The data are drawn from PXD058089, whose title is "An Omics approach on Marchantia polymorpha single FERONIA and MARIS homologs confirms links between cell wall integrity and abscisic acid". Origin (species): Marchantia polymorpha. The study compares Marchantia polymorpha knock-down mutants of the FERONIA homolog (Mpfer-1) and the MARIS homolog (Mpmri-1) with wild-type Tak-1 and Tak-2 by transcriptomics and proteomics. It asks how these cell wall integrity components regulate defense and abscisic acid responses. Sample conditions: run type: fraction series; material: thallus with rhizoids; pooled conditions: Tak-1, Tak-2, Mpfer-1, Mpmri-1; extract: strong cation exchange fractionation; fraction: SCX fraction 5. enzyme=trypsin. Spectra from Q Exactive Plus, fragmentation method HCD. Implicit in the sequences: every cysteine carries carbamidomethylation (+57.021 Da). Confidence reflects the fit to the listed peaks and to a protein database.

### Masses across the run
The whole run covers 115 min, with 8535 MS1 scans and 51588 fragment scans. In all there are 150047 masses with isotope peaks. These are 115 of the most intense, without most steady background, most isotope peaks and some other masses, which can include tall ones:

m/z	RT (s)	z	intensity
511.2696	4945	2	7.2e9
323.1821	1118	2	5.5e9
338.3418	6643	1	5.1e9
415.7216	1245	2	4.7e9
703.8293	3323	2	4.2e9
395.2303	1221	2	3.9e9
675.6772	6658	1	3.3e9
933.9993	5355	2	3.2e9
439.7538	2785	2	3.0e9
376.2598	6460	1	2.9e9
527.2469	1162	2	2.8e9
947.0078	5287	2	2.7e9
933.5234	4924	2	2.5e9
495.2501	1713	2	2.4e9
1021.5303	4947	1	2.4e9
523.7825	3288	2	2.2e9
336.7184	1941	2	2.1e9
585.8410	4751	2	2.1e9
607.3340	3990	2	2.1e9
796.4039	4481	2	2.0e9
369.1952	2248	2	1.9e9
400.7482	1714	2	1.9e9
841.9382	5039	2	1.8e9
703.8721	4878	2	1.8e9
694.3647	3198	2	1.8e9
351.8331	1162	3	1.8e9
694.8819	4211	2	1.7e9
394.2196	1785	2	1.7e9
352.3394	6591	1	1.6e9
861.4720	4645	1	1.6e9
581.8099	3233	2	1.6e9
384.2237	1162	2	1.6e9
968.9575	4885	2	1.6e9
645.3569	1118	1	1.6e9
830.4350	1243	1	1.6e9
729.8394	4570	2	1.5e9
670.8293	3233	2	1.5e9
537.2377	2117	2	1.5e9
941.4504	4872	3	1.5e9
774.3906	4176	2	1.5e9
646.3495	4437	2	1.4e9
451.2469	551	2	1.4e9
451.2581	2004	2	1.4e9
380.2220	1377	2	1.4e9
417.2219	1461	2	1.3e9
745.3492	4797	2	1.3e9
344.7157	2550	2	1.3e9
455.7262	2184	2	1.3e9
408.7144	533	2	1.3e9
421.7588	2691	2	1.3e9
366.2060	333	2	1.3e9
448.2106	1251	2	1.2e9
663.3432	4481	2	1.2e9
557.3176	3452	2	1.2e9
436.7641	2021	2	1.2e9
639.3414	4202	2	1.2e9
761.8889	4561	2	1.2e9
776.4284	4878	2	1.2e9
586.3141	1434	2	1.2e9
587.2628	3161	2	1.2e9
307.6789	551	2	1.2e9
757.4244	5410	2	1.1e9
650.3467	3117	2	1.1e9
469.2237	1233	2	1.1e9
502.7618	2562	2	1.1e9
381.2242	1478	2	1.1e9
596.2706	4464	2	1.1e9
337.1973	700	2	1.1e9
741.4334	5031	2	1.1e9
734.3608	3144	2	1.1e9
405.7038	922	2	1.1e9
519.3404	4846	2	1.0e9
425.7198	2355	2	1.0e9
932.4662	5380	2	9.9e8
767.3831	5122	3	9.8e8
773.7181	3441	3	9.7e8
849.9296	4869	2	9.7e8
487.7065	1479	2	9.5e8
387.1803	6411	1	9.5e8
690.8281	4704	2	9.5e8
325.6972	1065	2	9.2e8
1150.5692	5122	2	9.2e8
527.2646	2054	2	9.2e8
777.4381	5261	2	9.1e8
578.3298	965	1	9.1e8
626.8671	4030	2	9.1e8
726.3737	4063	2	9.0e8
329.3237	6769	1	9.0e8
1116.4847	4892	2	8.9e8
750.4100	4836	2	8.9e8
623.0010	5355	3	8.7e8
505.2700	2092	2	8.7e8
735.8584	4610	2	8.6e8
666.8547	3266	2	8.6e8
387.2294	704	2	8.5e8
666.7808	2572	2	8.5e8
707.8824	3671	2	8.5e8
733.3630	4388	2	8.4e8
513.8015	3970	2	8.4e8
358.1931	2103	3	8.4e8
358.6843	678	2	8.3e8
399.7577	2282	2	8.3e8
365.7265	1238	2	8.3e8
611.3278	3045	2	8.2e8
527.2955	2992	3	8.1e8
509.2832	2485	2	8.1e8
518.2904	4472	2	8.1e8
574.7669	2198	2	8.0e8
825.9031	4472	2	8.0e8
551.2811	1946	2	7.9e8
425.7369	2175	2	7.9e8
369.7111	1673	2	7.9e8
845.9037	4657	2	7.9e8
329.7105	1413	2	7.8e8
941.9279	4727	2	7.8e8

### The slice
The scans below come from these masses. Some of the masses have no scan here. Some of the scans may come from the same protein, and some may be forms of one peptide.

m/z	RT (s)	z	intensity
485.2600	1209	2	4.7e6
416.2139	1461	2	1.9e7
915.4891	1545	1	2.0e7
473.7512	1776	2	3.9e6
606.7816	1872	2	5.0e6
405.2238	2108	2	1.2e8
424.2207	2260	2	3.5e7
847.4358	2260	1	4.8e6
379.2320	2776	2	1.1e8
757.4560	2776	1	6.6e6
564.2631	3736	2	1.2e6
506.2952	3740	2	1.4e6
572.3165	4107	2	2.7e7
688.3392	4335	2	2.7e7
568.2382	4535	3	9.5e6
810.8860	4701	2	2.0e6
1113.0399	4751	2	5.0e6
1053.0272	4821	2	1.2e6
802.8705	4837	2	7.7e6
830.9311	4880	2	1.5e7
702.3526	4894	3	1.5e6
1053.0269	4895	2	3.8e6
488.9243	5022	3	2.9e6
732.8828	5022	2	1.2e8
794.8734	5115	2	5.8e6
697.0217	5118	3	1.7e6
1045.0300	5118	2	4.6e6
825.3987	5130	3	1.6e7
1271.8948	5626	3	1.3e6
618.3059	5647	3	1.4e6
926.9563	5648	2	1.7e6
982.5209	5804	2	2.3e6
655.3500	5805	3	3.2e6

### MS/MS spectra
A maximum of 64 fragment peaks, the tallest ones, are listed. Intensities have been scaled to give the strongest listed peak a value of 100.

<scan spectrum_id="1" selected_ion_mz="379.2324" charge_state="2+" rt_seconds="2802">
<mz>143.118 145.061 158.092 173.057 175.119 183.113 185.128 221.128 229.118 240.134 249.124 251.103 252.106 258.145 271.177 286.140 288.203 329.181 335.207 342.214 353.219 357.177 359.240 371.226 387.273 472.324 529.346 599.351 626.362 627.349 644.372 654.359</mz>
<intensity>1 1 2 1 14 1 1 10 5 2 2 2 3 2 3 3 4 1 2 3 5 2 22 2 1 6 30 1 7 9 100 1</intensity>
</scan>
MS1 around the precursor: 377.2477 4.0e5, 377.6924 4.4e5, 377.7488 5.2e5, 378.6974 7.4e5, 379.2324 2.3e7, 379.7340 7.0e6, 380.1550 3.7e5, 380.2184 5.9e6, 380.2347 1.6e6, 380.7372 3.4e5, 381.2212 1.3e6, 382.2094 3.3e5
Fragment matches: 145.061 (int(DG-CO)); 158.092 (y1-NH3); 173.057 (int(DG)); 175.119 (y1); 185.128 (int(AL)); 229.118 (b2); 258.145 (a3); 271.177 (y2-NH3); 286.140 (b3); 288.203 (y2); 329.181 (a4); 357.177 (b4); 472.324 (y4); 529.346 (y5); 626.362 (y6-H2O); 627.349 (y6-NH3); 644.372 (y6)
ID: LDGALLR
Assignment confidence: 85%
Lower-ranked matches: LDVAALR, probability 5%

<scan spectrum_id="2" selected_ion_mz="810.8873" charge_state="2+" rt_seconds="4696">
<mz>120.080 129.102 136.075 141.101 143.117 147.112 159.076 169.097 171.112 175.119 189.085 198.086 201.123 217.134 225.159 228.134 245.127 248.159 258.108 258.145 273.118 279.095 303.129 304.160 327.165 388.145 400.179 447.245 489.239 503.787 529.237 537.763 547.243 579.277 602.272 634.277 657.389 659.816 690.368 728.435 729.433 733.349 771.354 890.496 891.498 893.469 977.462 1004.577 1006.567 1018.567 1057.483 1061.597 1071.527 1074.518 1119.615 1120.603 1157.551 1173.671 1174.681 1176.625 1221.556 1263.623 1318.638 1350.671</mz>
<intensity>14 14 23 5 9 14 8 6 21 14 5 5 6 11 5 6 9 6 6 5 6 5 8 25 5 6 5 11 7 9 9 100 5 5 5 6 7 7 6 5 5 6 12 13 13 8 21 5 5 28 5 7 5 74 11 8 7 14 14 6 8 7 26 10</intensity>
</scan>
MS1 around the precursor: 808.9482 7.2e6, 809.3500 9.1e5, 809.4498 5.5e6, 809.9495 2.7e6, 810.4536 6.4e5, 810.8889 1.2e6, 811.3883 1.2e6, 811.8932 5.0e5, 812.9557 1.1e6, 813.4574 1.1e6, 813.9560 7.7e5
Fragment matches: 120.080 (immonium F); 159.076 (b2); 175.119 (y1); 198.086 (b3-H2O); 201.123 (int(VT)); 217.134 (int(PF-CO)); 245.127 (int(PF)); 303.129 (b4); 304.160 (y2); 400.179 (b5); 489.239 (y8^2); 529.237 (b6-H2O); 537.763 (y9^2); 547.243 (b6); 634.277 (y5); 659.816 (y11^2); 733.349 (y6); 977.462 (y8); 1057.483 (y9-NH3); 1074.518 (y9); 1318.638 (y11)
ID: ASGSPFPPFVTNDER
Assignment confidence: 99%

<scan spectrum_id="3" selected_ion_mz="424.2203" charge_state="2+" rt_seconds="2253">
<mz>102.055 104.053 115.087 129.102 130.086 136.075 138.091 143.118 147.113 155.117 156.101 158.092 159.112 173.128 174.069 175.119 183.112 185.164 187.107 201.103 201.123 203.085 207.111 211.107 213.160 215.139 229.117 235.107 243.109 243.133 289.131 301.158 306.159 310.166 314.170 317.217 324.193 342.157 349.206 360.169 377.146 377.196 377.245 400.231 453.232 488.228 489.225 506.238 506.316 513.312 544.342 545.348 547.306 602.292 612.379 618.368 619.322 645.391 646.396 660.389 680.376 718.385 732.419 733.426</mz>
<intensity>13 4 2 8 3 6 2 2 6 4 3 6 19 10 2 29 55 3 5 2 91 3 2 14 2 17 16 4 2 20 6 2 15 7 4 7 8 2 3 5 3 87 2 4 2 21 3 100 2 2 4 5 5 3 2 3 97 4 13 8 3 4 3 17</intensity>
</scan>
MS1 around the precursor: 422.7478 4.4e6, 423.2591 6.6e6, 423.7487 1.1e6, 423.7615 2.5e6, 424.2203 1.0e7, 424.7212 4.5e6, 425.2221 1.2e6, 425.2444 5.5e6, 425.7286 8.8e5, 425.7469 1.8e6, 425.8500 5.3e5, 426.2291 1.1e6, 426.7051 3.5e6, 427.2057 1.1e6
Fragment matches: 102.055 (a1); 104.053 (immonium M); 158.092 (y1-NH3); 175.119 (y1); 185.164 (int(VL-CO)); 201.123 (a2); 203.085 (int(AM)); 211.107 (b2-H2O); 213.160 (int(VL)); 215.139 (int(LE-CO)); 229.117 (b2); 243.133 (int(LE)); 289.131 (y2-NH3); 301.158 (y5-H2O^2); 306.159 (y2); 310.166 (y5^2); 314.170 (int(LEA)); 324.193 (b3-H2O); 360.169 (y3-NH3); 377.196 (y3); 453.232 (b4-H2O); 488.228 (y4-H2O); 506.238 (y4); 602.292 (y5-NH3); 619.322 (y5); 718.385 (y6)
ID: EVLEAMR
Assignment confidence: 99%
Probable second peptide in the scan: LSTGAVGIK (2+, m/z 423.26): 147.113 (y1); 317.217 (y3); 544.342 (y6); 645.391 (y7); 732.419 (y8)

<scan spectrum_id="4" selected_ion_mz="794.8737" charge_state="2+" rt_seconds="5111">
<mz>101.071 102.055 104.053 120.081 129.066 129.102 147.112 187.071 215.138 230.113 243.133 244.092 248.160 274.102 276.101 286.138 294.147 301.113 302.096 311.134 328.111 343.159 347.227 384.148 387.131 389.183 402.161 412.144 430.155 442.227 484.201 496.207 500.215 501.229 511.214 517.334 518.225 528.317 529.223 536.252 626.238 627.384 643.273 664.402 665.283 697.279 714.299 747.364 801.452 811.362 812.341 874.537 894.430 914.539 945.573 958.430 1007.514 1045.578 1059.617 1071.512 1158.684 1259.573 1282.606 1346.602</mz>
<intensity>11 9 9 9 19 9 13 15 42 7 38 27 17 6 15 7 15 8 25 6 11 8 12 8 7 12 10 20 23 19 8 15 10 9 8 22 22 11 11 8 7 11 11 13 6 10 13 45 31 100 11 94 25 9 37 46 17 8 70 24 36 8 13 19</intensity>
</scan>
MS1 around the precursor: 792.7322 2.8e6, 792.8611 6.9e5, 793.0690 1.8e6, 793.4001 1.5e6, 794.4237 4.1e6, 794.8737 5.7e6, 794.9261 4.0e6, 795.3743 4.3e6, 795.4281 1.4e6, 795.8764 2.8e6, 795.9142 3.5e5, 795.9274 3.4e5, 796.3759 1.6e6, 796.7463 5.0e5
Fragment matches: 102.055 (immonium E); 104.053 (immonium M); 120.081 (immonium F); 129.102 (y1-H2O); 147.112 (y1); 215.138 (a2); 243.133 (b2); 274.102 (int(ESG)); 276.101 (int(SGM)); 294.147 (y2); 389.183 (int(SGML)); 496.207 (y4); 500.215 (b5-H2O); 518.225 (b5); 643.273 (y5); 697.279 (y6-NH3); 747.364 (y7-CH4SO); 811.362 (y7); 894.430 (y8-CH4SO); 958.430 (y8); 1007.514 (y9-CH4SO); 1071.512 (y9); 1259.573 (y11); 1282.606 (y12-CH4SO); 1346.602 (y12)
ID: LESGMLFPAFSDM[Oxidation]K
Assignment confidence: 99%
Probable second peptide in the scan: TAGADQMIPMELALK (2+, m/z 794.91): 230.113 (b3); 801.452 (y7); 914.539 (y8); 1045.578 (y9)

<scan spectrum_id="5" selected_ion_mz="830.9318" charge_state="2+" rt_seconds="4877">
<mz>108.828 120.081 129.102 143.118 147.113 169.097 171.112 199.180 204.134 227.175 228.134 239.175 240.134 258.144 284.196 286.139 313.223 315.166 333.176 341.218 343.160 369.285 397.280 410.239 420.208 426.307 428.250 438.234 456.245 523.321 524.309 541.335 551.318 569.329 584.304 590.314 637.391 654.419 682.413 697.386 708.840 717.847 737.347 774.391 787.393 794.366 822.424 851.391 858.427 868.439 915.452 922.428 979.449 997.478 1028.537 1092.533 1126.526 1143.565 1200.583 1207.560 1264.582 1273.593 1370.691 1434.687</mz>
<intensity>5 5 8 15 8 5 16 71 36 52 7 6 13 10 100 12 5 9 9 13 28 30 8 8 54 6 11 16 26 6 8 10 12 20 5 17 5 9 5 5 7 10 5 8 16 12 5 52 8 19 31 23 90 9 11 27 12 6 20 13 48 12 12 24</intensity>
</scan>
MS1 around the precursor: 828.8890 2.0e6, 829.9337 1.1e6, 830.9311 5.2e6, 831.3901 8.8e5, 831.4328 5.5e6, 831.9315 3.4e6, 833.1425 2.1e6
Fragment matches: 129.102 (y1-H2O); 143.118 (int(LG-CO)); 147.113 (y1); 171.112 (int(LG)); 199.180 (a2); 204.134 (y2); 227.175 (b2); 228.134 (int(GLG)); 240.134 (int(GIS-H2O)); 258.144 (int(GIS)); 284.196 (b3); 286.139 (int(LGD)); 315.166 (y3-H2O); 333.176 (y3); 341.218 (int(LGLG)); 343.160 (int(GLGD)); 369.285 (a4); 397.280 (b4); 420.208 (y4); 541.335 (a6); 551.318 (b6-H2O); 569.329 (b6); 590.314 (y6); 654.419 (a7); 682.413 (b7); 708.840 (y16-H2O^2); 717.847 (y16^2); 737.347 (y7); 774.391 (y17^2); 787.393 (y9-CH4SO); 794.366 (y8); 822.424 (p-NH3^2); 851.391 (y9); 858.427 (y10-CH4SO); 915.452 (y11-CH4SO); 922.428 (y10); 979.449 (y11); 1028.537 (y12-CH4SO); 1092.533 (y12); 1143.565 (y13-CH4SO); 1200.583 (y14-CH4SO); 1207.560 (y13); 1264.582 (y14); 1370.691 (y16-CH4SO); 1434.687 (y16)
ID: ILGLGDLGAGGM[Oxidation]GISEGK
Assignment confidence: 99%

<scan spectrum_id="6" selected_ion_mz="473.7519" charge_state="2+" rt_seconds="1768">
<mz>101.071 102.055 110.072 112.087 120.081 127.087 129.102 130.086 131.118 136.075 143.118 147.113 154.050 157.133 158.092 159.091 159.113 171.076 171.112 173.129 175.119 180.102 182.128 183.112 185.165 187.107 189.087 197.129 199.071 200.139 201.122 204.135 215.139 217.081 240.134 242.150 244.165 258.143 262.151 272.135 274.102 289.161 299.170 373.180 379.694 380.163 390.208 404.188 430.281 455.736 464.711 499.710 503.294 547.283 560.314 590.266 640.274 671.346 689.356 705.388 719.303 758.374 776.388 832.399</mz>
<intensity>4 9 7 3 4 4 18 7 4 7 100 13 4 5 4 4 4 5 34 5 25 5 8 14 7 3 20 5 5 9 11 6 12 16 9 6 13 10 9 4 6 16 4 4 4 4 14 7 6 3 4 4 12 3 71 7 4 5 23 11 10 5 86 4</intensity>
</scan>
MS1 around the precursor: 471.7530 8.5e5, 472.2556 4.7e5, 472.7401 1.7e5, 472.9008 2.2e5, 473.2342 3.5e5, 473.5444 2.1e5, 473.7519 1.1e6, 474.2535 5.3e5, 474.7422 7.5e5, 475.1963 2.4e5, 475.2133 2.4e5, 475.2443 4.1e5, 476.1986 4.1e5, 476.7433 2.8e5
Fragment matches: 101.071 (immonium Q); 102.055 (immonium E); 112.087 (immonium R-NH3); 143.118 (a2); 158.092 (y1-NH3); 171.112 (b2); 173.129 (int(LS-CO)); 175.119 (y1); 183.112 (int(LS-H2O)); 189.087 (int(SE-CO)); 199.071 (int(SE-H2O)); 201.122 (int(LS)); 217.081 (int(SE)); 240.134 (b3-H2O); 242.150 (int(LQ)); 258.143 (b3); 262.151 (y2); 274.102 (int(SEG)); 299.170 (int(GLQ)); 373.180 (y3-NH3); 379.694 (y7-H2O^2); 390.208 (y3); 503.294 (y4); 560.314 (y5); 671.346 (y6-H2O); 689.356 (y6); 758.374 (y7-H2O); 776.388 (y7)
ID: GLSEGLQSR
Assignment confidence: 99%

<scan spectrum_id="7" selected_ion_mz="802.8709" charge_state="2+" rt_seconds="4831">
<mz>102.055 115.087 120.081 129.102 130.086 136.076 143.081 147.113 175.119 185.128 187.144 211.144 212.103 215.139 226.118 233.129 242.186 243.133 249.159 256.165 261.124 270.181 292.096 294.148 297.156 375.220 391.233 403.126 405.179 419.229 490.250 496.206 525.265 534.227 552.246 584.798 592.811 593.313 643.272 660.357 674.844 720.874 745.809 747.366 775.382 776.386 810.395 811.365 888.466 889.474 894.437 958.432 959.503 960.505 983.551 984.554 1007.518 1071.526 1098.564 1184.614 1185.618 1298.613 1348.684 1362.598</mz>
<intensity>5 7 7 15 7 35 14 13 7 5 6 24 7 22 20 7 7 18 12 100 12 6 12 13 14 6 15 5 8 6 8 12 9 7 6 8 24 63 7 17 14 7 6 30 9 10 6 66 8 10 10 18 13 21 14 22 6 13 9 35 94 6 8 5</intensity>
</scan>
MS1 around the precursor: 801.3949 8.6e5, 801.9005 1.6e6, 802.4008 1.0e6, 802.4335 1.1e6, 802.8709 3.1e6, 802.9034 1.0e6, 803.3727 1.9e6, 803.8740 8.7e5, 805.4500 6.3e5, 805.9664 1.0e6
Relative to scan 4, this peptide measures about 15.99 Da heavier. Shared peaks include scan 4's b2, y1, y2, y4, y5, y7, y8 and y9. Shifted by that mass: that scan's b5 to 534.227, y12 to 1362.598.
Fragment matches: 102.055 (immonium E); 120.081 (immonium F); 129.102 (y1-H2O); 130.086 (y1-NH3); 147.113 (y1); 215.139 (a2); 243.133 (b2); 292.096 (int(SGM[Oxidation])); 294.148 (y2); 405.179 (int(SGM[Oxidation]L)); 496.206 (y4); 534.227 (b5); 643.272 (y5); 747.366 (y7-CH4SO); 811.365 (y7); 894.437 (y8-CH4SO); 958.432 (y8); 1007.518 (y9-CH4SO); 1071.526 (y9); 1298.613 (y12-CH4SO); 1362.598 (y12)
ID: LESGM[Oxidation]LFPAFSDM[Oxidation]K
Assignment confidence: 99%

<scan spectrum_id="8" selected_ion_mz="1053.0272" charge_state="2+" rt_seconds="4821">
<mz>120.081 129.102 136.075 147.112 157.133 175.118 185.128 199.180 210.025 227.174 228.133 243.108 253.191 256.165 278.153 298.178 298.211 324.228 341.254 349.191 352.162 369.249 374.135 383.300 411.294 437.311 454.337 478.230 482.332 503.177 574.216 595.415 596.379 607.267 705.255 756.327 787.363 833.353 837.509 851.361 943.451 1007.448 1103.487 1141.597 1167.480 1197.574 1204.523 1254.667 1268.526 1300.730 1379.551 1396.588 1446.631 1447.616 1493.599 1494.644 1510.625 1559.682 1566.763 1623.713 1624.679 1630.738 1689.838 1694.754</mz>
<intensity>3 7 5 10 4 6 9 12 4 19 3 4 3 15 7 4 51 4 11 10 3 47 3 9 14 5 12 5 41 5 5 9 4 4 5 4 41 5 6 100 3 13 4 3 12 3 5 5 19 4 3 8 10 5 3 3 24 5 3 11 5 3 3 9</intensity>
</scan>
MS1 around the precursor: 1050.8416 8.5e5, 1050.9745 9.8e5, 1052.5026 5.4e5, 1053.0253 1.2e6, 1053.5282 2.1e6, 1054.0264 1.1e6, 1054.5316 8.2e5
Fragment matches: 129.102 (y1-H2O); 147.112 (y1); 157.133 (int(IA-CO)); 185.128 (int(IA)); 199.180 (a2); 227.174 (b2); 228.133 (int(IN)); 243.108 (int(NQ)); 256.165 (int(ALA)); 278.153 (y2); 298.211 (b3); 349.191 (y3); 369.249 (int(IALA)); 374.135 (int(PM[Oxidation]E)); 383.300 (a4); 411.294 (b4); 454.337 (a5); 478.230 (y4); 482.332 (b5); 503.177 (int(PM[Oxidation]EE)); 574.216 (int(PM[Oxidation]EEA)); 595.415 (b6); 607.267 (y5); 705.255 (int(PM[Oxidation]EEAM)); 787.363 (y7-CH4SO); 833.353 (y7-H2O); 837.509 (b8); 851.361 (y7); 943.451 (y9-CH4SO); 1007.448 (y9); 1103.487 (y10-CH4SO); 1167.480 (y10); 1204.523 (y11-CH4SO); 1268.526 (y11); 1379.551 (y12-NH3); 1396.588 (y12); 1446.631 (y13-CH4SO); 1493.599 (y13-NH3); 1510.625 (y13); 1623.713 (y14); 1694.754 (y15)
ID: LIALAINQTCGVPM[Oxidation]EEAMK
Assignment confidence: 99%

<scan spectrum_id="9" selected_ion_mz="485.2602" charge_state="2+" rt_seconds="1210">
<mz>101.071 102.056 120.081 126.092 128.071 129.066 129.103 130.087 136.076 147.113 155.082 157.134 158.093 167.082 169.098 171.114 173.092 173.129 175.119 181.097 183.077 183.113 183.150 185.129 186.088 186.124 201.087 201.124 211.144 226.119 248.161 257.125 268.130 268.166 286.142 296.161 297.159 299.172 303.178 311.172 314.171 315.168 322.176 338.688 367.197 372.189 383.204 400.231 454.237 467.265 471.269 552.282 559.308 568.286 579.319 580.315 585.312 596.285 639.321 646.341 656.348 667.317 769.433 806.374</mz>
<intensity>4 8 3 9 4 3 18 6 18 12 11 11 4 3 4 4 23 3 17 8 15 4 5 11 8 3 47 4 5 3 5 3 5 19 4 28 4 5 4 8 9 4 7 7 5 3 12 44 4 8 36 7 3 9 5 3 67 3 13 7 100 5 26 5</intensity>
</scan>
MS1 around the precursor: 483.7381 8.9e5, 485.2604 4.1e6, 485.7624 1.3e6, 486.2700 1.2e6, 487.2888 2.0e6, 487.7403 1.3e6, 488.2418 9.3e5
Fragment matches: 101.071 (immonium Q); 102.056 (a1); 157.134 (int(AI-CO)); 158.093 (y1-NH3); 169.098 (int(AP)); 173.092 (a2); 175.119 (y1); 183.077 (b2-H2O); 185.129 (int(AI)); 186.088 (int(AN)); 201.087 (b2); 226.119 (int(PQ)); 257.125 (int(ANA)); 296.161 (b3-H2O); 297.159 (int(APQ)); 299.172 (int(IAN)); 303.178 (y2); 314.171 (b3); 367.197 (b4-H2O); 383.204 (y3-NH3); 400.231 (y3); 454.237 (y4-NH3); 471.269 (y4); 552.282 (b6-H2O); 568.286 (y5-NH3); 585.312 (y5); 639.321 (y6-NH3); 656.348 (y6); 769.433 (y7)
ID: EAIANAPQR
Assignment confidence: 99%

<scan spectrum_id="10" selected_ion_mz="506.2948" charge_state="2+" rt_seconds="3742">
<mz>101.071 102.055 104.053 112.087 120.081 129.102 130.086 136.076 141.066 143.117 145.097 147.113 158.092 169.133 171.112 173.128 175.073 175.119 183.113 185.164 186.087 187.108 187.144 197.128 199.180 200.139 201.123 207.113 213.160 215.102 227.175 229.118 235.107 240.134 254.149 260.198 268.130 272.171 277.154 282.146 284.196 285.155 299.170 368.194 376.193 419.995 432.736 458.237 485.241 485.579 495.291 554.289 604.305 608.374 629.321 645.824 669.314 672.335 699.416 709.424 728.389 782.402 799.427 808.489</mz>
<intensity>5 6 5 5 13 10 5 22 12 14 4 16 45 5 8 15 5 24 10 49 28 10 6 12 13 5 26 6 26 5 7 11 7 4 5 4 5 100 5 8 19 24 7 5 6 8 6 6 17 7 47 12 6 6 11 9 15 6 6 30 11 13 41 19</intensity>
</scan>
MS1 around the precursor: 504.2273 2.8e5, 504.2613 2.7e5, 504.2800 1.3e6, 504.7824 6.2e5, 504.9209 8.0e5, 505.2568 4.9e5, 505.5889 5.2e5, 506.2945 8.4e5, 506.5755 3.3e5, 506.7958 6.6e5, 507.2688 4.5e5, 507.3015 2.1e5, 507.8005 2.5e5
Fragment matches: 102.055 (immonium E); 112.087 (immonium R-NH3); 158.092 (y1-NH3); 175.119 (y1); 185.164 (a2); 213.160 (b2); 272.171 (y2); 284.196 (b3); 629.321 (y5); 728.389 (y6); 782.402 (y7-NH3); 799.427 (y7)
ID: VIAVELDPR
Assignment confidence: 95%

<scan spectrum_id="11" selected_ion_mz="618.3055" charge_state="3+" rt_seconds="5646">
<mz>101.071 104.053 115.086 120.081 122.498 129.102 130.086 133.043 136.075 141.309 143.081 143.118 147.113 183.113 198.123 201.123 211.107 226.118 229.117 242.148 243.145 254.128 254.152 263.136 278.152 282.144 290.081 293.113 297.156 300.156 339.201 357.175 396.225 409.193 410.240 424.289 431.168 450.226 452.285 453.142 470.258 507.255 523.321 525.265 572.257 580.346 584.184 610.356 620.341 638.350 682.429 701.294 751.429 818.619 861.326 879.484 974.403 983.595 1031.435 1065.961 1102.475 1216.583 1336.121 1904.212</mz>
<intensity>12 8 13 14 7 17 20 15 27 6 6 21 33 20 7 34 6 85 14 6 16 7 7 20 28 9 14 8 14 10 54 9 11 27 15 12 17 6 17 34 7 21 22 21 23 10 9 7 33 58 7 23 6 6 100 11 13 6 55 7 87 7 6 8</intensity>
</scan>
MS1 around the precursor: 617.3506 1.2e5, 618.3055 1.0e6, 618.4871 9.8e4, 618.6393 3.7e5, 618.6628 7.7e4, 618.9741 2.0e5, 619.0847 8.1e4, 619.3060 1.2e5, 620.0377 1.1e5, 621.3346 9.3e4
Fragment matches: 101.071 (immonium Q); 104.053 (immonium M); 129.102 (y1-H2O); 130.086 (y1-NH3); 133.043 (immonium C(cam)); 136.075 (immonium Y); 147.113 (y1); 198.123 (int(PQ-CO)); 201.123 (a2); 211.107 (b2-H2O); 226.118 (int(PQ)); 229.117 (b2); 242.148 (int(QL)); 278.152 (y2); 282.144 (b3-H2O); 290.081 (int(CE)); 293.113 (int(EY)); 297.156 (int(APQ)); 300.156 (b3); 339.201 (int(PQL)); 396.225 (int(VAPQ)); 409.193 (y3); 410.240 (int(APQL)); 431.168 (y6^2); 452.285 (int(PQLI)); 453.142 (int(CEY)); 507.255 (b5-H2O); 523.321 (int(PQLIA)); 525.265 (b5); 572.257 (y4); 580.346 (int(PQLIAG)); 584.184 (int(CEYM)); 610.356 (a6); 620.341 (b6-H2O); 638.350 (b6); 701.294 (y5); 751.429 (b7); 861.326 (y6); 879.484 (b9); 974.403 (y7); 1031.435 (y8); 1102.475 (y9)
ID: EVAPQLIAGICEYMMK
Assignment confidence: 99%

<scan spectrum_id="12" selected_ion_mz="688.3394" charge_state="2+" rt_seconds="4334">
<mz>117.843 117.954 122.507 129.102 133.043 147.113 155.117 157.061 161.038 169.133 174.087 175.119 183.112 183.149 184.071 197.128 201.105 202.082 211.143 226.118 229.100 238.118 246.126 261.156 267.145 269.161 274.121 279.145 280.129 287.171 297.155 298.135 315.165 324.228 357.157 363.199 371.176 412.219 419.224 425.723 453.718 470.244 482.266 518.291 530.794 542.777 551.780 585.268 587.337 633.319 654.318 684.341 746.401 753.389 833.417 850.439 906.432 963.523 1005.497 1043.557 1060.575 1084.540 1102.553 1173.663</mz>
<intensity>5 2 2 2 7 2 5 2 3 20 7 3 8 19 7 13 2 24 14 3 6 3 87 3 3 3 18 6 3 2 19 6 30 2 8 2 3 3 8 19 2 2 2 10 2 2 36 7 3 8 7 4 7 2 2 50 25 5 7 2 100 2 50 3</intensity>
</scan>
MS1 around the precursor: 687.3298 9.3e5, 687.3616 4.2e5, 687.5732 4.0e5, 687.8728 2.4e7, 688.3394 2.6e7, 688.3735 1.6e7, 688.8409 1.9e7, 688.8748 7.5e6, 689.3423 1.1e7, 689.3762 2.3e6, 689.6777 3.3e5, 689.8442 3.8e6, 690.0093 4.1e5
Fragment matches: 129.102 (y1-H2O); 133.043 (a1); 147.113 (y1); 246.126 (a2); 261.156 (y2); 274.121 (b2); 357.157 (int(PVC)); 371.176 (b3); 419.224 (y4); 453.718 (y8^2); 470.244 (b4); 518.291 (y5); 542.777 (y10-H2O^2); 551.780 (y10^2); 585.268 (int(PVCID)); 633.319 (y6); 684.341 (int(PVCIDV)); 746.401 (y7); 906.432 (y8); 1005.497 (y9); 1084.540 (y10-H2O); 1102.553 (y10)
ID: CLPVCIDVGTNK
Assignment confidence: 99%
Probable second peptide in the scan: NSLPLPVYQSTR (2+, m/z 687.87): 175.119 (y1); 202.082 (b2); 315.165 (b3); 363.199 (y3); 412.219 (b4); 654.318 (y5); 753.389 (y6); 850.439 (y7); 963.523 (y8); 1060.575 (y9); 1173.663 (y10)

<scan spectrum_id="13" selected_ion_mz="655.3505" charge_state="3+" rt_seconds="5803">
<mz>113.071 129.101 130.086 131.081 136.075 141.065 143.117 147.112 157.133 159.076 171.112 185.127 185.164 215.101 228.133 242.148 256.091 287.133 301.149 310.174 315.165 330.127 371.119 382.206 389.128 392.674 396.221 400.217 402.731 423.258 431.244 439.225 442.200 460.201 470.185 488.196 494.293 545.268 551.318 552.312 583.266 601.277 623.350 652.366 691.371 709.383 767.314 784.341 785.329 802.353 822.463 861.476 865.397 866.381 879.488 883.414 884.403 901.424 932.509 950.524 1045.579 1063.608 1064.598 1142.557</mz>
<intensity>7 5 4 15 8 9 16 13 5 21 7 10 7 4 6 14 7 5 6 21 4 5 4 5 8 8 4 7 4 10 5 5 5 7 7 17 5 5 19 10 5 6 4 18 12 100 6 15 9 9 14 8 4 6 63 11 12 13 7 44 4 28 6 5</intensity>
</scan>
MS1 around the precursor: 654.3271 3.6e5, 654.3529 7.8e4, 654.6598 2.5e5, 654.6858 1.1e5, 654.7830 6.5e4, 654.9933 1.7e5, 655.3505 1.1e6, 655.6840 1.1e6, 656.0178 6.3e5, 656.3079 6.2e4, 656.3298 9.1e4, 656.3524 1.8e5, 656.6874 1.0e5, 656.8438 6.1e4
Fragment matches: 129.101 (y1-H2O); 130.086 (y1-NH3); 131.081 (a2); 136.075 (immonium Y); 141.065 (b2-H2O); 143.117 (int(GL-CO)); 147.112 (y1); 157.133 (int(IA-CO)); 159.076 (b2); 171.112 (int(GL)); 185.127 (int(IA)); 215.101 (int(DV)); 228.133 (int(LN)); 242.148 (int(IAG)); 256.091 (b3-H2O); 287.133 (int(GTGA)); 301.149 (int(NSV)); 310.174 (y2); 315.165 (int(LNS)); 330.127 (int(DDV)); 371.119 (b4-H2O); 389.128 (b4); 402.731 (y8-H2O^2); 423.258 (y3); 431.244 (y9-H2O^2); 460.201 (a5); 470.185 (b5-H2O); 488.196 (b5); 494.293 (y4); 551.318 (y5); 583.266 (b6-H2O); 601.277 (b6); 652.366 (y6); 691.371 (y7-H2O); 709.383 (y7); 784.341 (b8-H2O); 785.329 (b8-NH3); 802.353 (b8); 822.463 (y8); 861.476 (y9-H2O); 879.488 (y9); 883.414 (b9-H2O); 884.403 (b9-NH3); 901.424 (b9); 932.509 (y10-H2O); 950.524 (y10); 1063.608 (y11); 1142.557 (b12)
ID: GTDDVLNSVIAGLGTGALYK
Assignment confidence: 99%

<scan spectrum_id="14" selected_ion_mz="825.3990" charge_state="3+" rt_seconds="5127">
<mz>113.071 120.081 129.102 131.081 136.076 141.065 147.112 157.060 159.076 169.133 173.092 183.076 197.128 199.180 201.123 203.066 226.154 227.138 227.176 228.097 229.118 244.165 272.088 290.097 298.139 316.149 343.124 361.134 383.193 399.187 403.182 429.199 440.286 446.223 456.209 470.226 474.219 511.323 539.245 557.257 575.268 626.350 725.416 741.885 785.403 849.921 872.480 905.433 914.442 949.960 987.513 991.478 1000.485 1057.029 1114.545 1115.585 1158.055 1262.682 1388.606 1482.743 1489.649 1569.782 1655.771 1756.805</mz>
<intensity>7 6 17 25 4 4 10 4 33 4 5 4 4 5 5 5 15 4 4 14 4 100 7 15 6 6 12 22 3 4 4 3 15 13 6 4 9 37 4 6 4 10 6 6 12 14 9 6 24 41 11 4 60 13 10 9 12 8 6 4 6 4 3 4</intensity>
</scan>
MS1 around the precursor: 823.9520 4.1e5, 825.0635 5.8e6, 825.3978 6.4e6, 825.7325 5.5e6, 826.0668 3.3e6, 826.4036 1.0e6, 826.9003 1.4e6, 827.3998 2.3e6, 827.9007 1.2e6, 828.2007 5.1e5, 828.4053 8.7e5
Fragment matches: none made
ID: no reliable match

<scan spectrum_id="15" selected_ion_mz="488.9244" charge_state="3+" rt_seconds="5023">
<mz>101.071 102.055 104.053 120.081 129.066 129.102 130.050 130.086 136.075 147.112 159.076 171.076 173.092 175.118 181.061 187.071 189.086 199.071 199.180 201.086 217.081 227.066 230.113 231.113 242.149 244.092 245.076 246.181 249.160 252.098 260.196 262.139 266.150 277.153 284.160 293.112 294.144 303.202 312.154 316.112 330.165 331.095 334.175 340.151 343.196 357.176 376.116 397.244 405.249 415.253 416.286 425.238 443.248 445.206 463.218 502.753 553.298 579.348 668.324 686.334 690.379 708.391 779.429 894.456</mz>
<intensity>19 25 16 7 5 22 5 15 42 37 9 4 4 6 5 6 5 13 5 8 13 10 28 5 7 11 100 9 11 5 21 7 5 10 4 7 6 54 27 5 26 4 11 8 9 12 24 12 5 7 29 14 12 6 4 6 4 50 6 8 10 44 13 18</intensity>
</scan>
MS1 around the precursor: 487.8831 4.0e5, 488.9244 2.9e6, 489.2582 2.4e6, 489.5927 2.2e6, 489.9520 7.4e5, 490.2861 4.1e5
Fragment matches: 101.071 (immonium Q); 102.055 (a1); 129.102 (y1-H2O); 130.086 (y1-NH3); 136.075 (immonium Y); 147.112 (y1); 159.076 (int(DA-CO)); 173.092 (int(AE-CO)); 187.071 (int(DA)); 189.086 (a2); 199.071 (b2-H2O); 201.086 (int(AE)); 217.081 (b2); 242.149 (int(LQ)); 244.092 (int(QD)); 246.181 (y2); 249.160 (int(YI-CO)); 277.153 (int(YI)); 293.112 (int(EY)); 303.202 (y3); 312.154 (b3-H2O); 316.112 (int(DAE)); 330.165 (b3); 334.175 (int(YIG)); 357.176 (int(LQD)); 415.253 (a4); 416.286 (y4); 425.238 (b4-H2O); 443.248 (b4); 463.218 (int(EYIG)); 502.753 (y9-H2O^2); 553.298 (b5-H2O); 579.348 (y5); 668.324 (b6-H2O); 686.334 (b6); 690.379 (y6-H2O); 708.391 (y6); 779.429 (y7); 894.456 (y8)
ID: ESLLQDAEYIGVK
Assignment confidence: 99%

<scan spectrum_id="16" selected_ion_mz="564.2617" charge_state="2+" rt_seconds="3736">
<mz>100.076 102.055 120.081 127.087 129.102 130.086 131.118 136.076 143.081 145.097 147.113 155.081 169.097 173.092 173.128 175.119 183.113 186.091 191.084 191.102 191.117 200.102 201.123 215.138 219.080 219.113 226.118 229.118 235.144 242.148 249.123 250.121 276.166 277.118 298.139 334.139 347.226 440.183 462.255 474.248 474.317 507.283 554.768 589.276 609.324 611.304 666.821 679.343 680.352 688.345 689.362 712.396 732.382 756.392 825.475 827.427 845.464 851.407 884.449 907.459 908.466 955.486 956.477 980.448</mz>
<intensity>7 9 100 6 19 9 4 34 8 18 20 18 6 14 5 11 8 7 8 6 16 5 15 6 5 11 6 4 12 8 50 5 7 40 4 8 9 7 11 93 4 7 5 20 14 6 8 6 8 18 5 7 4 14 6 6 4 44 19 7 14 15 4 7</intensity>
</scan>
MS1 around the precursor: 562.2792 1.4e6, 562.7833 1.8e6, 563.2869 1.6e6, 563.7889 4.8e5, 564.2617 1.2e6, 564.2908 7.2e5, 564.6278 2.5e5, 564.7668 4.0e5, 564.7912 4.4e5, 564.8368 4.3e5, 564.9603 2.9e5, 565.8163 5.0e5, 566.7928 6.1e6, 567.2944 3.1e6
Fragment matches: 102.055 (immonium E); 120.081 (immonium F); 136.076 (immonium Y); 169.097 (int(PA)); 175.119 (y1); 229.118 (y4-NH3^2); 249.123 (a2); 277.118 (b2); 440.183 (b3); 474.248 (y4); 589.276 (y5); 688.345 (y6); 851.407 (y7); 980.448 (y8)
ID: FEYVDPAMR
Assignment confidence: 99%

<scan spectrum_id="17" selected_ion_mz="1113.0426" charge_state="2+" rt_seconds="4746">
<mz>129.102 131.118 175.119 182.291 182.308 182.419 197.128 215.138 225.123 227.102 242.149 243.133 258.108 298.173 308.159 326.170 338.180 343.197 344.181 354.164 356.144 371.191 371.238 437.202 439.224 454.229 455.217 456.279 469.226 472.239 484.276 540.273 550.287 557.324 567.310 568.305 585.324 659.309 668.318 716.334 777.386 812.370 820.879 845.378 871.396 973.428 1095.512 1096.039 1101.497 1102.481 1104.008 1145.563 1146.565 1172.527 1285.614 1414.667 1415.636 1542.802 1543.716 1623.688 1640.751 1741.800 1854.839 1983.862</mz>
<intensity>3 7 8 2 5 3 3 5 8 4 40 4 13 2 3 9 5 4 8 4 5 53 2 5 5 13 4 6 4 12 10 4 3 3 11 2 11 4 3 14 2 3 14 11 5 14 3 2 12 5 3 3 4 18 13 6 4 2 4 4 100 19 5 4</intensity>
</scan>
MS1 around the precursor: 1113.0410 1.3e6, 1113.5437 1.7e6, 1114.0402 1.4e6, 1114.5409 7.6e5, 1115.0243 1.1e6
Fragment matches: 175.119 (y1); 197.128 (int(LT-H2O)); 215.138 (int(LT)); 225.123 (b2-NH3); 227.102 (int(PE)); 242.149 (b2); 243.133 (int(EL)); 258.108 (int(QE)); 326.170 (int(ELT-H2O)); 338.180 (y2); 343.197 (a3); 344.181 (int(ELT)); 354.164 (b3-NH3); 356.144 (int(PEE)); 371.191 (b3); 439.224 (y3); 456.279 (a4); 469.226 (int(PEEL)); 472.239 (int(QELT)); 484.276 (b4); 557.324 (a5); 567.310 (b5-H2O); 568.305 (b5-NH3); 585.324 (b5); 659.309 (y5); 716.334 (y6); 812.370 (y14-NH3^2); 820.879 (y14^2); 845.378 (y7); 871.396 (y15^2); 973.428 (y8); 1101.497 (y9); 1172.527 (y10); 1285.614 (y11); 1414.667 (y12); 1543.716 (y13); 1640.751 (y14); 1741.800 (y15)
ID: IQELTPEELAQQEGGYTYR
Assignment confidence: 99%

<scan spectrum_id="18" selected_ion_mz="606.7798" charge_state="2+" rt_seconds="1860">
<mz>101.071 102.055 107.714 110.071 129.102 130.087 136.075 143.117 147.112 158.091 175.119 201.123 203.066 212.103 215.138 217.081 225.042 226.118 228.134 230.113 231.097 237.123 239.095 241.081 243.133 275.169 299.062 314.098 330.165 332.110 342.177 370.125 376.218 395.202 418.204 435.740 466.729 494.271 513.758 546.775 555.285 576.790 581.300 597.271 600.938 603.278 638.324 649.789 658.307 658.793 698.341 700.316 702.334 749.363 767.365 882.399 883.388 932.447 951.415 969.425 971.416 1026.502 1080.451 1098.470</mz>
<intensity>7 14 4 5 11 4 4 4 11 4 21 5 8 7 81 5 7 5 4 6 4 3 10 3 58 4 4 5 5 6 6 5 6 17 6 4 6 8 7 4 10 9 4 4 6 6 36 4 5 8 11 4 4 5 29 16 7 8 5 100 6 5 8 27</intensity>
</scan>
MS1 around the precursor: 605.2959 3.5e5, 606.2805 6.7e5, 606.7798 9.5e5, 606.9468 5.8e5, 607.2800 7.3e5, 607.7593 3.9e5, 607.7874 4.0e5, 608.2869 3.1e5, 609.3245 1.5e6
Fragment matches: 102.055 (immonium E); 136.075 (immonium Y); 158.091 (y1-NH3); 175.119 (y1); 203.066 (int(SD)); 215.138 (a2); 217.081 (int(ES)); 243.133 (b2); 314.098 (int(ESD-H2O)); 330.165 (b3); 332.110 (int(ESD)); 395.202 (y3); 494.271 (y4); 581.300 (y5); 597.271 (p-H2O^2); 638.324 (y6); 749.363 (y7-H2O); 767.365 (y7); 882.399 (y8); 951.415 (y9-H2O); 969.425 (y9); 1080.451 (y10-H2O); 1098.470 (y10)
ID: IESDEGSVGYR via the M+1 peak
Assignment confidence: 99%

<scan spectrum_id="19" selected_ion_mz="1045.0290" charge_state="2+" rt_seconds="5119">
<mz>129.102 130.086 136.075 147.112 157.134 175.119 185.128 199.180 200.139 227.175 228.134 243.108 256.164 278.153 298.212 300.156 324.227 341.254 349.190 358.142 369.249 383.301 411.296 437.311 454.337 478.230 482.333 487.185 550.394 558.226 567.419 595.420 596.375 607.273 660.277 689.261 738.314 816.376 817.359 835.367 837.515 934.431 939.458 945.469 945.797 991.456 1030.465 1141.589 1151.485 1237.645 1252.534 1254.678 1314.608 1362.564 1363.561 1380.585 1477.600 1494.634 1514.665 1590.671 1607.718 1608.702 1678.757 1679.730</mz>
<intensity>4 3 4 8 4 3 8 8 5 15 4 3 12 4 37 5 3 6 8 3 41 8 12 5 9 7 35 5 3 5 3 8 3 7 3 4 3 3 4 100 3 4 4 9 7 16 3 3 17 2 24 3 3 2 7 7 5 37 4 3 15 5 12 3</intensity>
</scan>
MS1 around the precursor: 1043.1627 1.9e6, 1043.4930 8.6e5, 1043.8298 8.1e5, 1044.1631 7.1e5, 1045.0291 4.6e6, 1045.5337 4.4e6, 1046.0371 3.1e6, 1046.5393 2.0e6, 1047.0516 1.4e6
Compared with scan 8, this peptide measures about 16.00 Da lighter. The peaks in common include that scan's b5, b6, b8, y1, y2, y3, y4 and y5. Shifted by that mass: that scan's y7 to 835.367, y9 to 991.456, y10 to 1151.485, y11 to 1252.534, y12 to 1380.585.
Fragment matches: 129.102 (y1-H2O); 130.086 (y1-NH3); 147.112 (y1); 157.134 (int(IA-CO)); 185.128 (int(IA)); 199.180 (a2); 200.139 (int(IN-CO)); 227.175 (b2); 228.134 (int(IN)); 243.108 (int(NQ)); 256.164 (int(ALA)); 278.153 (y2); 298.212 (b3); 349.190 (y3); 358.142 (int(PME)); 369.249 (int(IALA)); 383.301 (a4); 411.296 (b4); 454.337 (a5); 478.230 (y4); 482.333 (b5); 487.185 (int(PMEE)); 567.419 (a6); 595.420 (b6); 607.273 (y5); 689.261 (int(PMEEAM)); 738.314 (y6); 817.359 (y7-H2O); 835.367 (y7); 837.515 (b8); 934.431 (y8); 991.456 (y9); 1151.485 (y10); 1252.534 (y11); 1254.678 (b12); 1363.561 (y12-NH3); 1380.585 (y12); 1477.600 (y13-NH3); 1494.634 (y13); 1607.718 (y14); 1678.757 (y15)
ID: LIALAINQTCGVPMEEAMK
Assignment confidence: 99%

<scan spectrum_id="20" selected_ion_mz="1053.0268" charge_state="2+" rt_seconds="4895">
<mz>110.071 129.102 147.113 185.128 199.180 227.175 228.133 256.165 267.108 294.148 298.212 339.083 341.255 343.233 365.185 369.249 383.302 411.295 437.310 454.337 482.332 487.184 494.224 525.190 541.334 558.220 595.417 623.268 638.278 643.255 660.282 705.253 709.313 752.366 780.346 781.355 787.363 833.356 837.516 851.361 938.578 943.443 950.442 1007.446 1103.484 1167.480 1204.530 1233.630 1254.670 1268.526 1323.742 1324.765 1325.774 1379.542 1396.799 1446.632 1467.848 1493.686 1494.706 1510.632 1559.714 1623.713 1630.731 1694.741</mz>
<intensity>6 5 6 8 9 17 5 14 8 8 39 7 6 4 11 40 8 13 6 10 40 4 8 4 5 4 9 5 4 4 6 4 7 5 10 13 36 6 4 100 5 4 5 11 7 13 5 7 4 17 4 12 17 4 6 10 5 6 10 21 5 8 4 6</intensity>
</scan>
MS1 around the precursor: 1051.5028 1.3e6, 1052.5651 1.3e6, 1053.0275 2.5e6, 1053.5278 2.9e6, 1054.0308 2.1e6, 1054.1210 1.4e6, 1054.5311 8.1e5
Same precursor as scan 8. A modification may sit on another residue here, which would move the fragments between the two sites. The peaks in common include that scan's y1, y7, y9, y10, y11, y13, y14 and y15.
Fragment matches: 129.102 (y1-H2O); 147.113 (y1); 185.128 (int(IA)); 199.180 (a2); 227.175 (b2); 228.133 (int(IN)); 256.165 (int(ALA)); 294.148 (y2); 298.212 (b3); 365.185 (y3); 369.249 (int(IALA)); 383.302 (a4); 411.295 (b4); 454.337 (a5); 482.332 (b5); 487.184 (int(PMEE)); 494.224 (y4); 558.220 (int(PMEEA)); 595.417 (b6); 623.268 (y5); 705.253 (int(PMEEAM[Oxidation])); 787.363 (y7-CH4SO); 833.356 (y7-H2O); 837.516 (b8); 851.361 (y7); 1007.446 (y9); 1103.484 (y10-CH4SO); 1167.480 (y10); 1204.530 (y11-CH4SO); 1268.526 (y11); 1446.632 (y13-CH4SO); 1510.632 (y13); 1559.714 (y14-CH4SO); 1623.713 (y14); 1694.741 (y15)
ID: LIALAINQTCGVPMEEAM[Oxidation]K
Assignment confidence: 99%

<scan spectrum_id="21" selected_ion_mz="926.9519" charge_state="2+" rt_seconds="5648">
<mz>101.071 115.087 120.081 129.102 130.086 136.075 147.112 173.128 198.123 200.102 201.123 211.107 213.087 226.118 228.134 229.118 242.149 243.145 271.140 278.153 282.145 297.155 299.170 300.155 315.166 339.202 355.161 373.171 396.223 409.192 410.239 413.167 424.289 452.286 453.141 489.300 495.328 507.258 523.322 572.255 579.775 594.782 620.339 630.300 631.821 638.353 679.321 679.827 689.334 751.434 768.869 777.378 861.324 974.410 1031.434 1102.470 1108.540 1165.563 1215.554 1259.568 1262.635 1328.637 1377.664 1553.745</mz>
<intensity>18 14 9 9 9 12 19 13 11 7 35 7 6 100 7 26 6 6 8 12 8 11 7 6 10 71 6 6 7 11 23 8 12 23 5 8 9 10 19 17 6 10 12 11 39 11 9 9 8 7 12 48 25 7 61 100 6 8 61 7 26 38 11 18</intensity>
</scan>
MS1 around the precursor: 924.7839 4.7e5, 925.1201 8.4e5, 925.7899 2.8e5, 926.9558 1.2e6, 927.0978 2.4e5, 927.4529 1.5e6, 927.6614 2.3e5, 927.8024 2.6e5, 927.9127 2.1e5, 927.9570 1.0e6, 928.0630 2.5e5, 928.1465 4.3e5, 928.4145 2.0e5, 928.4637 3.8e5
Same neutral mass as scan 11, at another charge and at about the same time. Recurring here: scan 11's y1, y2, y3, y4, y6, y7, y8 and y9.
Fragment matches: 101.071 (immonium Q); 129.102 (y1-H2O); 130.086 (y1-NH3); 136.075 (immonium Y); 147.112 (y1); 198.123 (int(PQ-CO)); 201.123 (a2); 211.107 (b2-H2O); 226.118 (int(PQ)); 229.118 (b2); 242.149 (int(QL)); 278.153 (y2); 282.145 (b3-H2O); 297.155 (int(APQ)); 300.155 (b3); 339.202 (int(PQL)); 396.223 (int(VAPQ)); 409.192 (y3); 410.239 (int(APQL)); 452.286 (int(PQLI)); 453.141 (int(CEY)); 507.258 (b5-H2O); 523.322 (int(PQLIA)); 572.255 (y4); 620.339 (b6-H2O); 638.353 (b6); 751.434 (b7); 768.869 (y13-NH3^2); 777.378 (y13^2); 861.324 (y6); 974.410 (y7); 1031.434 (y8); 1102.470 (y9); 1215.554 (y10); 1328.637 (y11); 1553.745 (y13)
ID: EVAPQLIAGICEYMMK
Assignment confidence: 99%

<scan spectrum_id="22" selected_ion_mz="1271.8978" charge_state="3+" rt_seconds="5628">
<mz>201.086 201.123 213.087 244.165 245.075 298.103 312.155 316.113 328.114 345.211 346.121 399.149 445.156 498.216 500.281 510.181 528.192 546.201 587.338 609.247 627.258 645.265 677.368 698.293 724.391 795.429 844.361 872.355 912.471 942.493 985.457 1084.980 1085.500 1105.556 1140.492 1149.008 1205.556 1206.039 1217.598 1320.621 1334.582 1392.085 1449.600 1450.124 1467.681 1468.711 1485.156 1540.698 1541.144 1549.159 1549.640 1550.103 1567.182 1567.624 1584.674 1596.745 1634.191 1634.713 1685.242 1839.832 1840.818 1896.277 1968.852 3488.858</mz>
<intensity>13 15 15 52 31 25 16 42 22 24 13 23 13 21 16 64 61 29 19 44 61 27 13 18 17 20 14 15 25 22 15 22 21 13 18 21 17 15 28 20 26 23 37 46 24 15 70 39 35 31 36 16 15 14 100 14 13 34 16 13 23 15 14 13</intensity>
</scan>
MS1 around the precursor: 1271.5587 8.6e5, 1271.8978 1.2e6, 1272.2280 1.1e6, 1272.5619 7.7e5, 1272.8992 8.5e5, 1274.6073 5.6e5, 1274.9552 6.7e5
Fragment matches: 201.086 (b2); 201.123 (int(TV)); 244.165 (y2); 245.075 (int(DE)); 298.103 (b3-H2O); 316.113 (b3); 345.211 (y3); 346.121 (int(DET)); 445.156 (b4); 528.192 (b5-H2O); 546.201 (b5); 587.338 (y5); 627.258 (b6-H2O); 645.265 (b6); 698.293 (b7-H2O); 724.391 (y6); 795.429 (y7); 844.361 (b8); 942.493 (y8); 1084.980 (y19^2); 1105.556 (y9); 1140.492 (y20-NH3^2); 1149.008 (y20^2); 1205.556 (y21^2); 1320.621 (y11); 1334.582 (y23^2); 1392.085 (y24^2); 1449.600 (y25^2); 1485.156 (y26^2); 1549.159 (y27^2); 1584.674 (y28^2); 1596.745 (y13); 1634.191 (y29^2); 1839.832 (y16); 1968.852 (y17)
ID: EADETVAQADDEELQAEEGADEFSQYFAHEITPK via the M+1 peak
Assignment confidence: 99%

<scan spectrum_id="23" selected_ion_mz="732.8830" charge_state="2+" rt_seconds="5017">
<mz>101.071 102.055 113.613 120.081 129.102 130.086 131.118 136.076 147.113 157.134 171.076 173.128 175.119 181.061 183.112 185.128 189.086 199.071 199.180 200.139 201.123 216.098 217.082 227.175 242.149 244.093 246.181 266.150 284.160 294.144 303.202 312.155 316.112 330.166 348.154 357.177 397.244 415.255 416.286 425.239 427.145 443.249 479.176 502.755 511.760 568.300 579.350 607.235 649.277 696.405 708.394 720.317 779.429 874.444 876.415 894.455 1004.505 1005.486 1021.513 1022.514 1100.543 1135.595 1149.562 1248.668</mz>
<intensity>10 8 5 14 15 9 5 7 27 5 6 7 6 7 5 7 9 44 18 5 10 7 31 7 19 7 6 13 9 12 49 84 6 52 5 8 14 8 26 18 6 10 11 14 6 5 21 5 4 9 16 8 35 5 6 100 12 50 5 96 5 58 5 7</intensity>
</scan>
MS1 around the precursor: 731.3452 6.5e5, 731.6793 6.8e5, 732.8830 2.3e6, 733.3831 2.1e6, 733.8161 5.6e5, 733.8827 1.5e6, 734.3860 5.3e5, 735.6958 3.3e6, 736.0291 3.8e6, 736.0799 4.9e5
The same neutral mass as scan 15, in a different charge state and at about the same time. Shared peaks include that scan's y1, y2, y3, y4, y5, y6, y7 and y8.
Fragment matches: 101.071 (immonium Q); 102.055 (a1); 129.102 (y1-H2O); 130.086 (y1-NH3); 136.076 (immonium Y); 147.113 (y1); 173.128 (int(SL-CO)); 183.112 (int(SL-H2O)); 189.086 (a2); 199.071 (b2-H2O); 199.180 (int(LL-CO)); 201.123 (int(SL)); 216.098 (int(QD-CO)); 217.082 (b2); 227.175 (int(LL)); 242.149 (int(LQ)); 244.093 (int(QD)); 246.181 (y2); 303.202 (y3); 312.155 (b3-H2O); 316.112 (int(DAE)); 330.166 (b3); 357.177 (int(LQD)); 415.255 (a4); 416.286 (y4); 425.239 (b4-H2O); 443.249 (b4); 479.176 (int(DAEY)); 502.755 (y9-H2O^2); 511.760 (y9^2); 568.300 (y10^2); 579.350 (y5); 708.394 (y6); 779.429 (y7); 894.455 (y8); 1004.505 (y9-H2O); 1005.486 (y9-NH3); 1022.514 (y9); 1135.595 (y10)
ID: ESLLQDAEYIGVK
Assignment confidence: 99%

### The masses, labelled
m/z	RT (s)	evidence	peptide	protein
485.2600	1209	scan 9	EAIANAPQR	DUF7906 domain-containing protein (A0A176VSH4)
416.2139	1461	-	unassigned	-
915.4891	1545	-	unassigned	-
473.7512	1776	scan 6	GLSEGLQSR	Mitochondrial import inner membrane translocase subunit TIM23 (A0A176VLL0)
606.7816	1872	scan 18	IESDEGSVGYR via the M+1 peak	DUF7906 domain-containing protein (A0A176VSH4)
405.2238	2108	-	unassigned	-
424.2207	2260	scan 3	EVLEAMR	Malic enzyme (A0AAF6C0Q8)
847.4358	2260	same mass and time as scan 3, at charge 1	EVLEAMR	Malic enzyme (A0AAF6C0Q8)
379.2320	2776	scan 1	LDGALLR	DUF7906 domain-containing protein (A0A176VSH4)
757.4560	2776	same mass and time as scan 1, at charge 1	LDGALLR	DUF7906 domain-containing protein (A0A176VSH4)
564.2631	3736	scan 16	FEYVDPAMR	DUF7906 domain-containing protein (A0A176VSH4)
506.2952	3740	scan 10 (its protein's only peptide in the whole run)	VIAVELDPR	rRNA adenine N(6)-methyltransferase (A0A176VN13) (rests on one peptide)
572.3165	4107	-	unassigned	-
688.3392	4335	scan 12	CLPVCIDVGTNK	Malic enzyme (A0AAF6C0Q8)
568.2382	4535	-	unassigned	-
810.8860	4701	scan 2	ASGSPFPPFVTNDER	Malic enzyme (A0AAF6C0Q8)
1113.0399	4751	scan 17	IQELTPEELAQQEGGYTYR	DUF7906 domain-containing protein (A0A176VSH4)
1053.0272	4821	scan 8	LIALAINQTCGVPM[Oxidation]EEAMK	Malic enzyme (A0AAF6C0Q8)
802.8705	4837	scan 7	LESGM[Oxidation]LFPAFSDM[Oxidation]K	Malic enzyme (A0AAF6C0Q8)
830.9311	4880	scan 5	ILGLGDLGAGGM[Oxidation]GISEGK	Malic enzyme (A0AAF6C0Q8)
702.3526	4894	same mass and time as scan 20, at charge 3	LIALAINQTCGVPMEEAM[Oxidation]K	Malic enzyme (A0AAF6C0Q8)
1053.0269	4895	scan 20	LIALAINQTCGVPMEEAM[Oxidation]K	Malic enzyme (A0AAF6C0Q8)
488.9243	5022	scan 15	ESLLQDAEYIGVK	Malic enzyme (A0AAF6C0Q8)
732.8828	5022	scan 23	ESLLQDAEYIGVK	Malic enzyme (A0AAF6C0Q8)
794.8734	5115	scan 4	LESGMLFPAFSDM[Oxidation]K	Malic enzyme (A0AAF6C0Q8)
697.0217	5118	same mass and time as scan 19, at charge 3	LIALAINQTCGVPMEEAMK	Malic enzyme (A0AAF6C0Q8)
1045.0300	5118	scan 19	LIALAINQTCGVPMEEAMK	Malic enzyme (A0AAF6C0Q8)
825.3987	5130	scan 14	unassigned	-
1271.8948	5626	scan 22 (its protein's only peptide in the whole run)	EADETVAQADDEELQAEEGADEFSQYFAHEITPK via the M+1 peak	Brix domain-containing protein (A0A176W6F4) (rests on one peptide)
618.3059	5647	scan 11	EVAPQLIAGICEYMMK	Malic enzyme (A0AAF6C0Q8)
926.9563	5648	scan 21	EVAPQLIAGICEYMMK	Malic enzyme (A0AAF6C0Q8)
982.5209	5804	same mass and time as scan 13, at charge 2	GTDDVLNSVIAGLGTGALYK	Mitochondrial import inner membrane translocase subunit TIM23 (A0A176VLL0)
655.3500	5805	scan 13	GTDDVLNSVIAGLGTGALYK	Mitochondrial import inner membrane translocase subunit TIM23 (A0A176VLL0)

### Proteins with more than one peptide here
- Scans 1, 9, 16, 17 and 18: 5 peptides of DUF7906 domain-containing protein (AXG93_745s1040, A0A176VSH4). These scans cover residues 240-258, 291-301, 349-357, 446-452 and 593-601 of its 828 residues.
- Scans 2, 3, 4, 5, 7, 8, 11, 12, 15, 19, 20, 21 and 23: 8 peptides of Malic enzyme (Mp_7g17310, A0AAF6C0Q8). These scans cover residues 620-637, 652-676, 775-793, 853-859, 895-909 and 958-987 of its 1019 residues.
- Scans 6 and 13: 2 peptides of Mitochondrial import inner membrane translocase subunit TIM23 (AXG93_2550s1530, A0A176VLL0). These scans cover residues 217-225 and 272-291 of its 326 residues.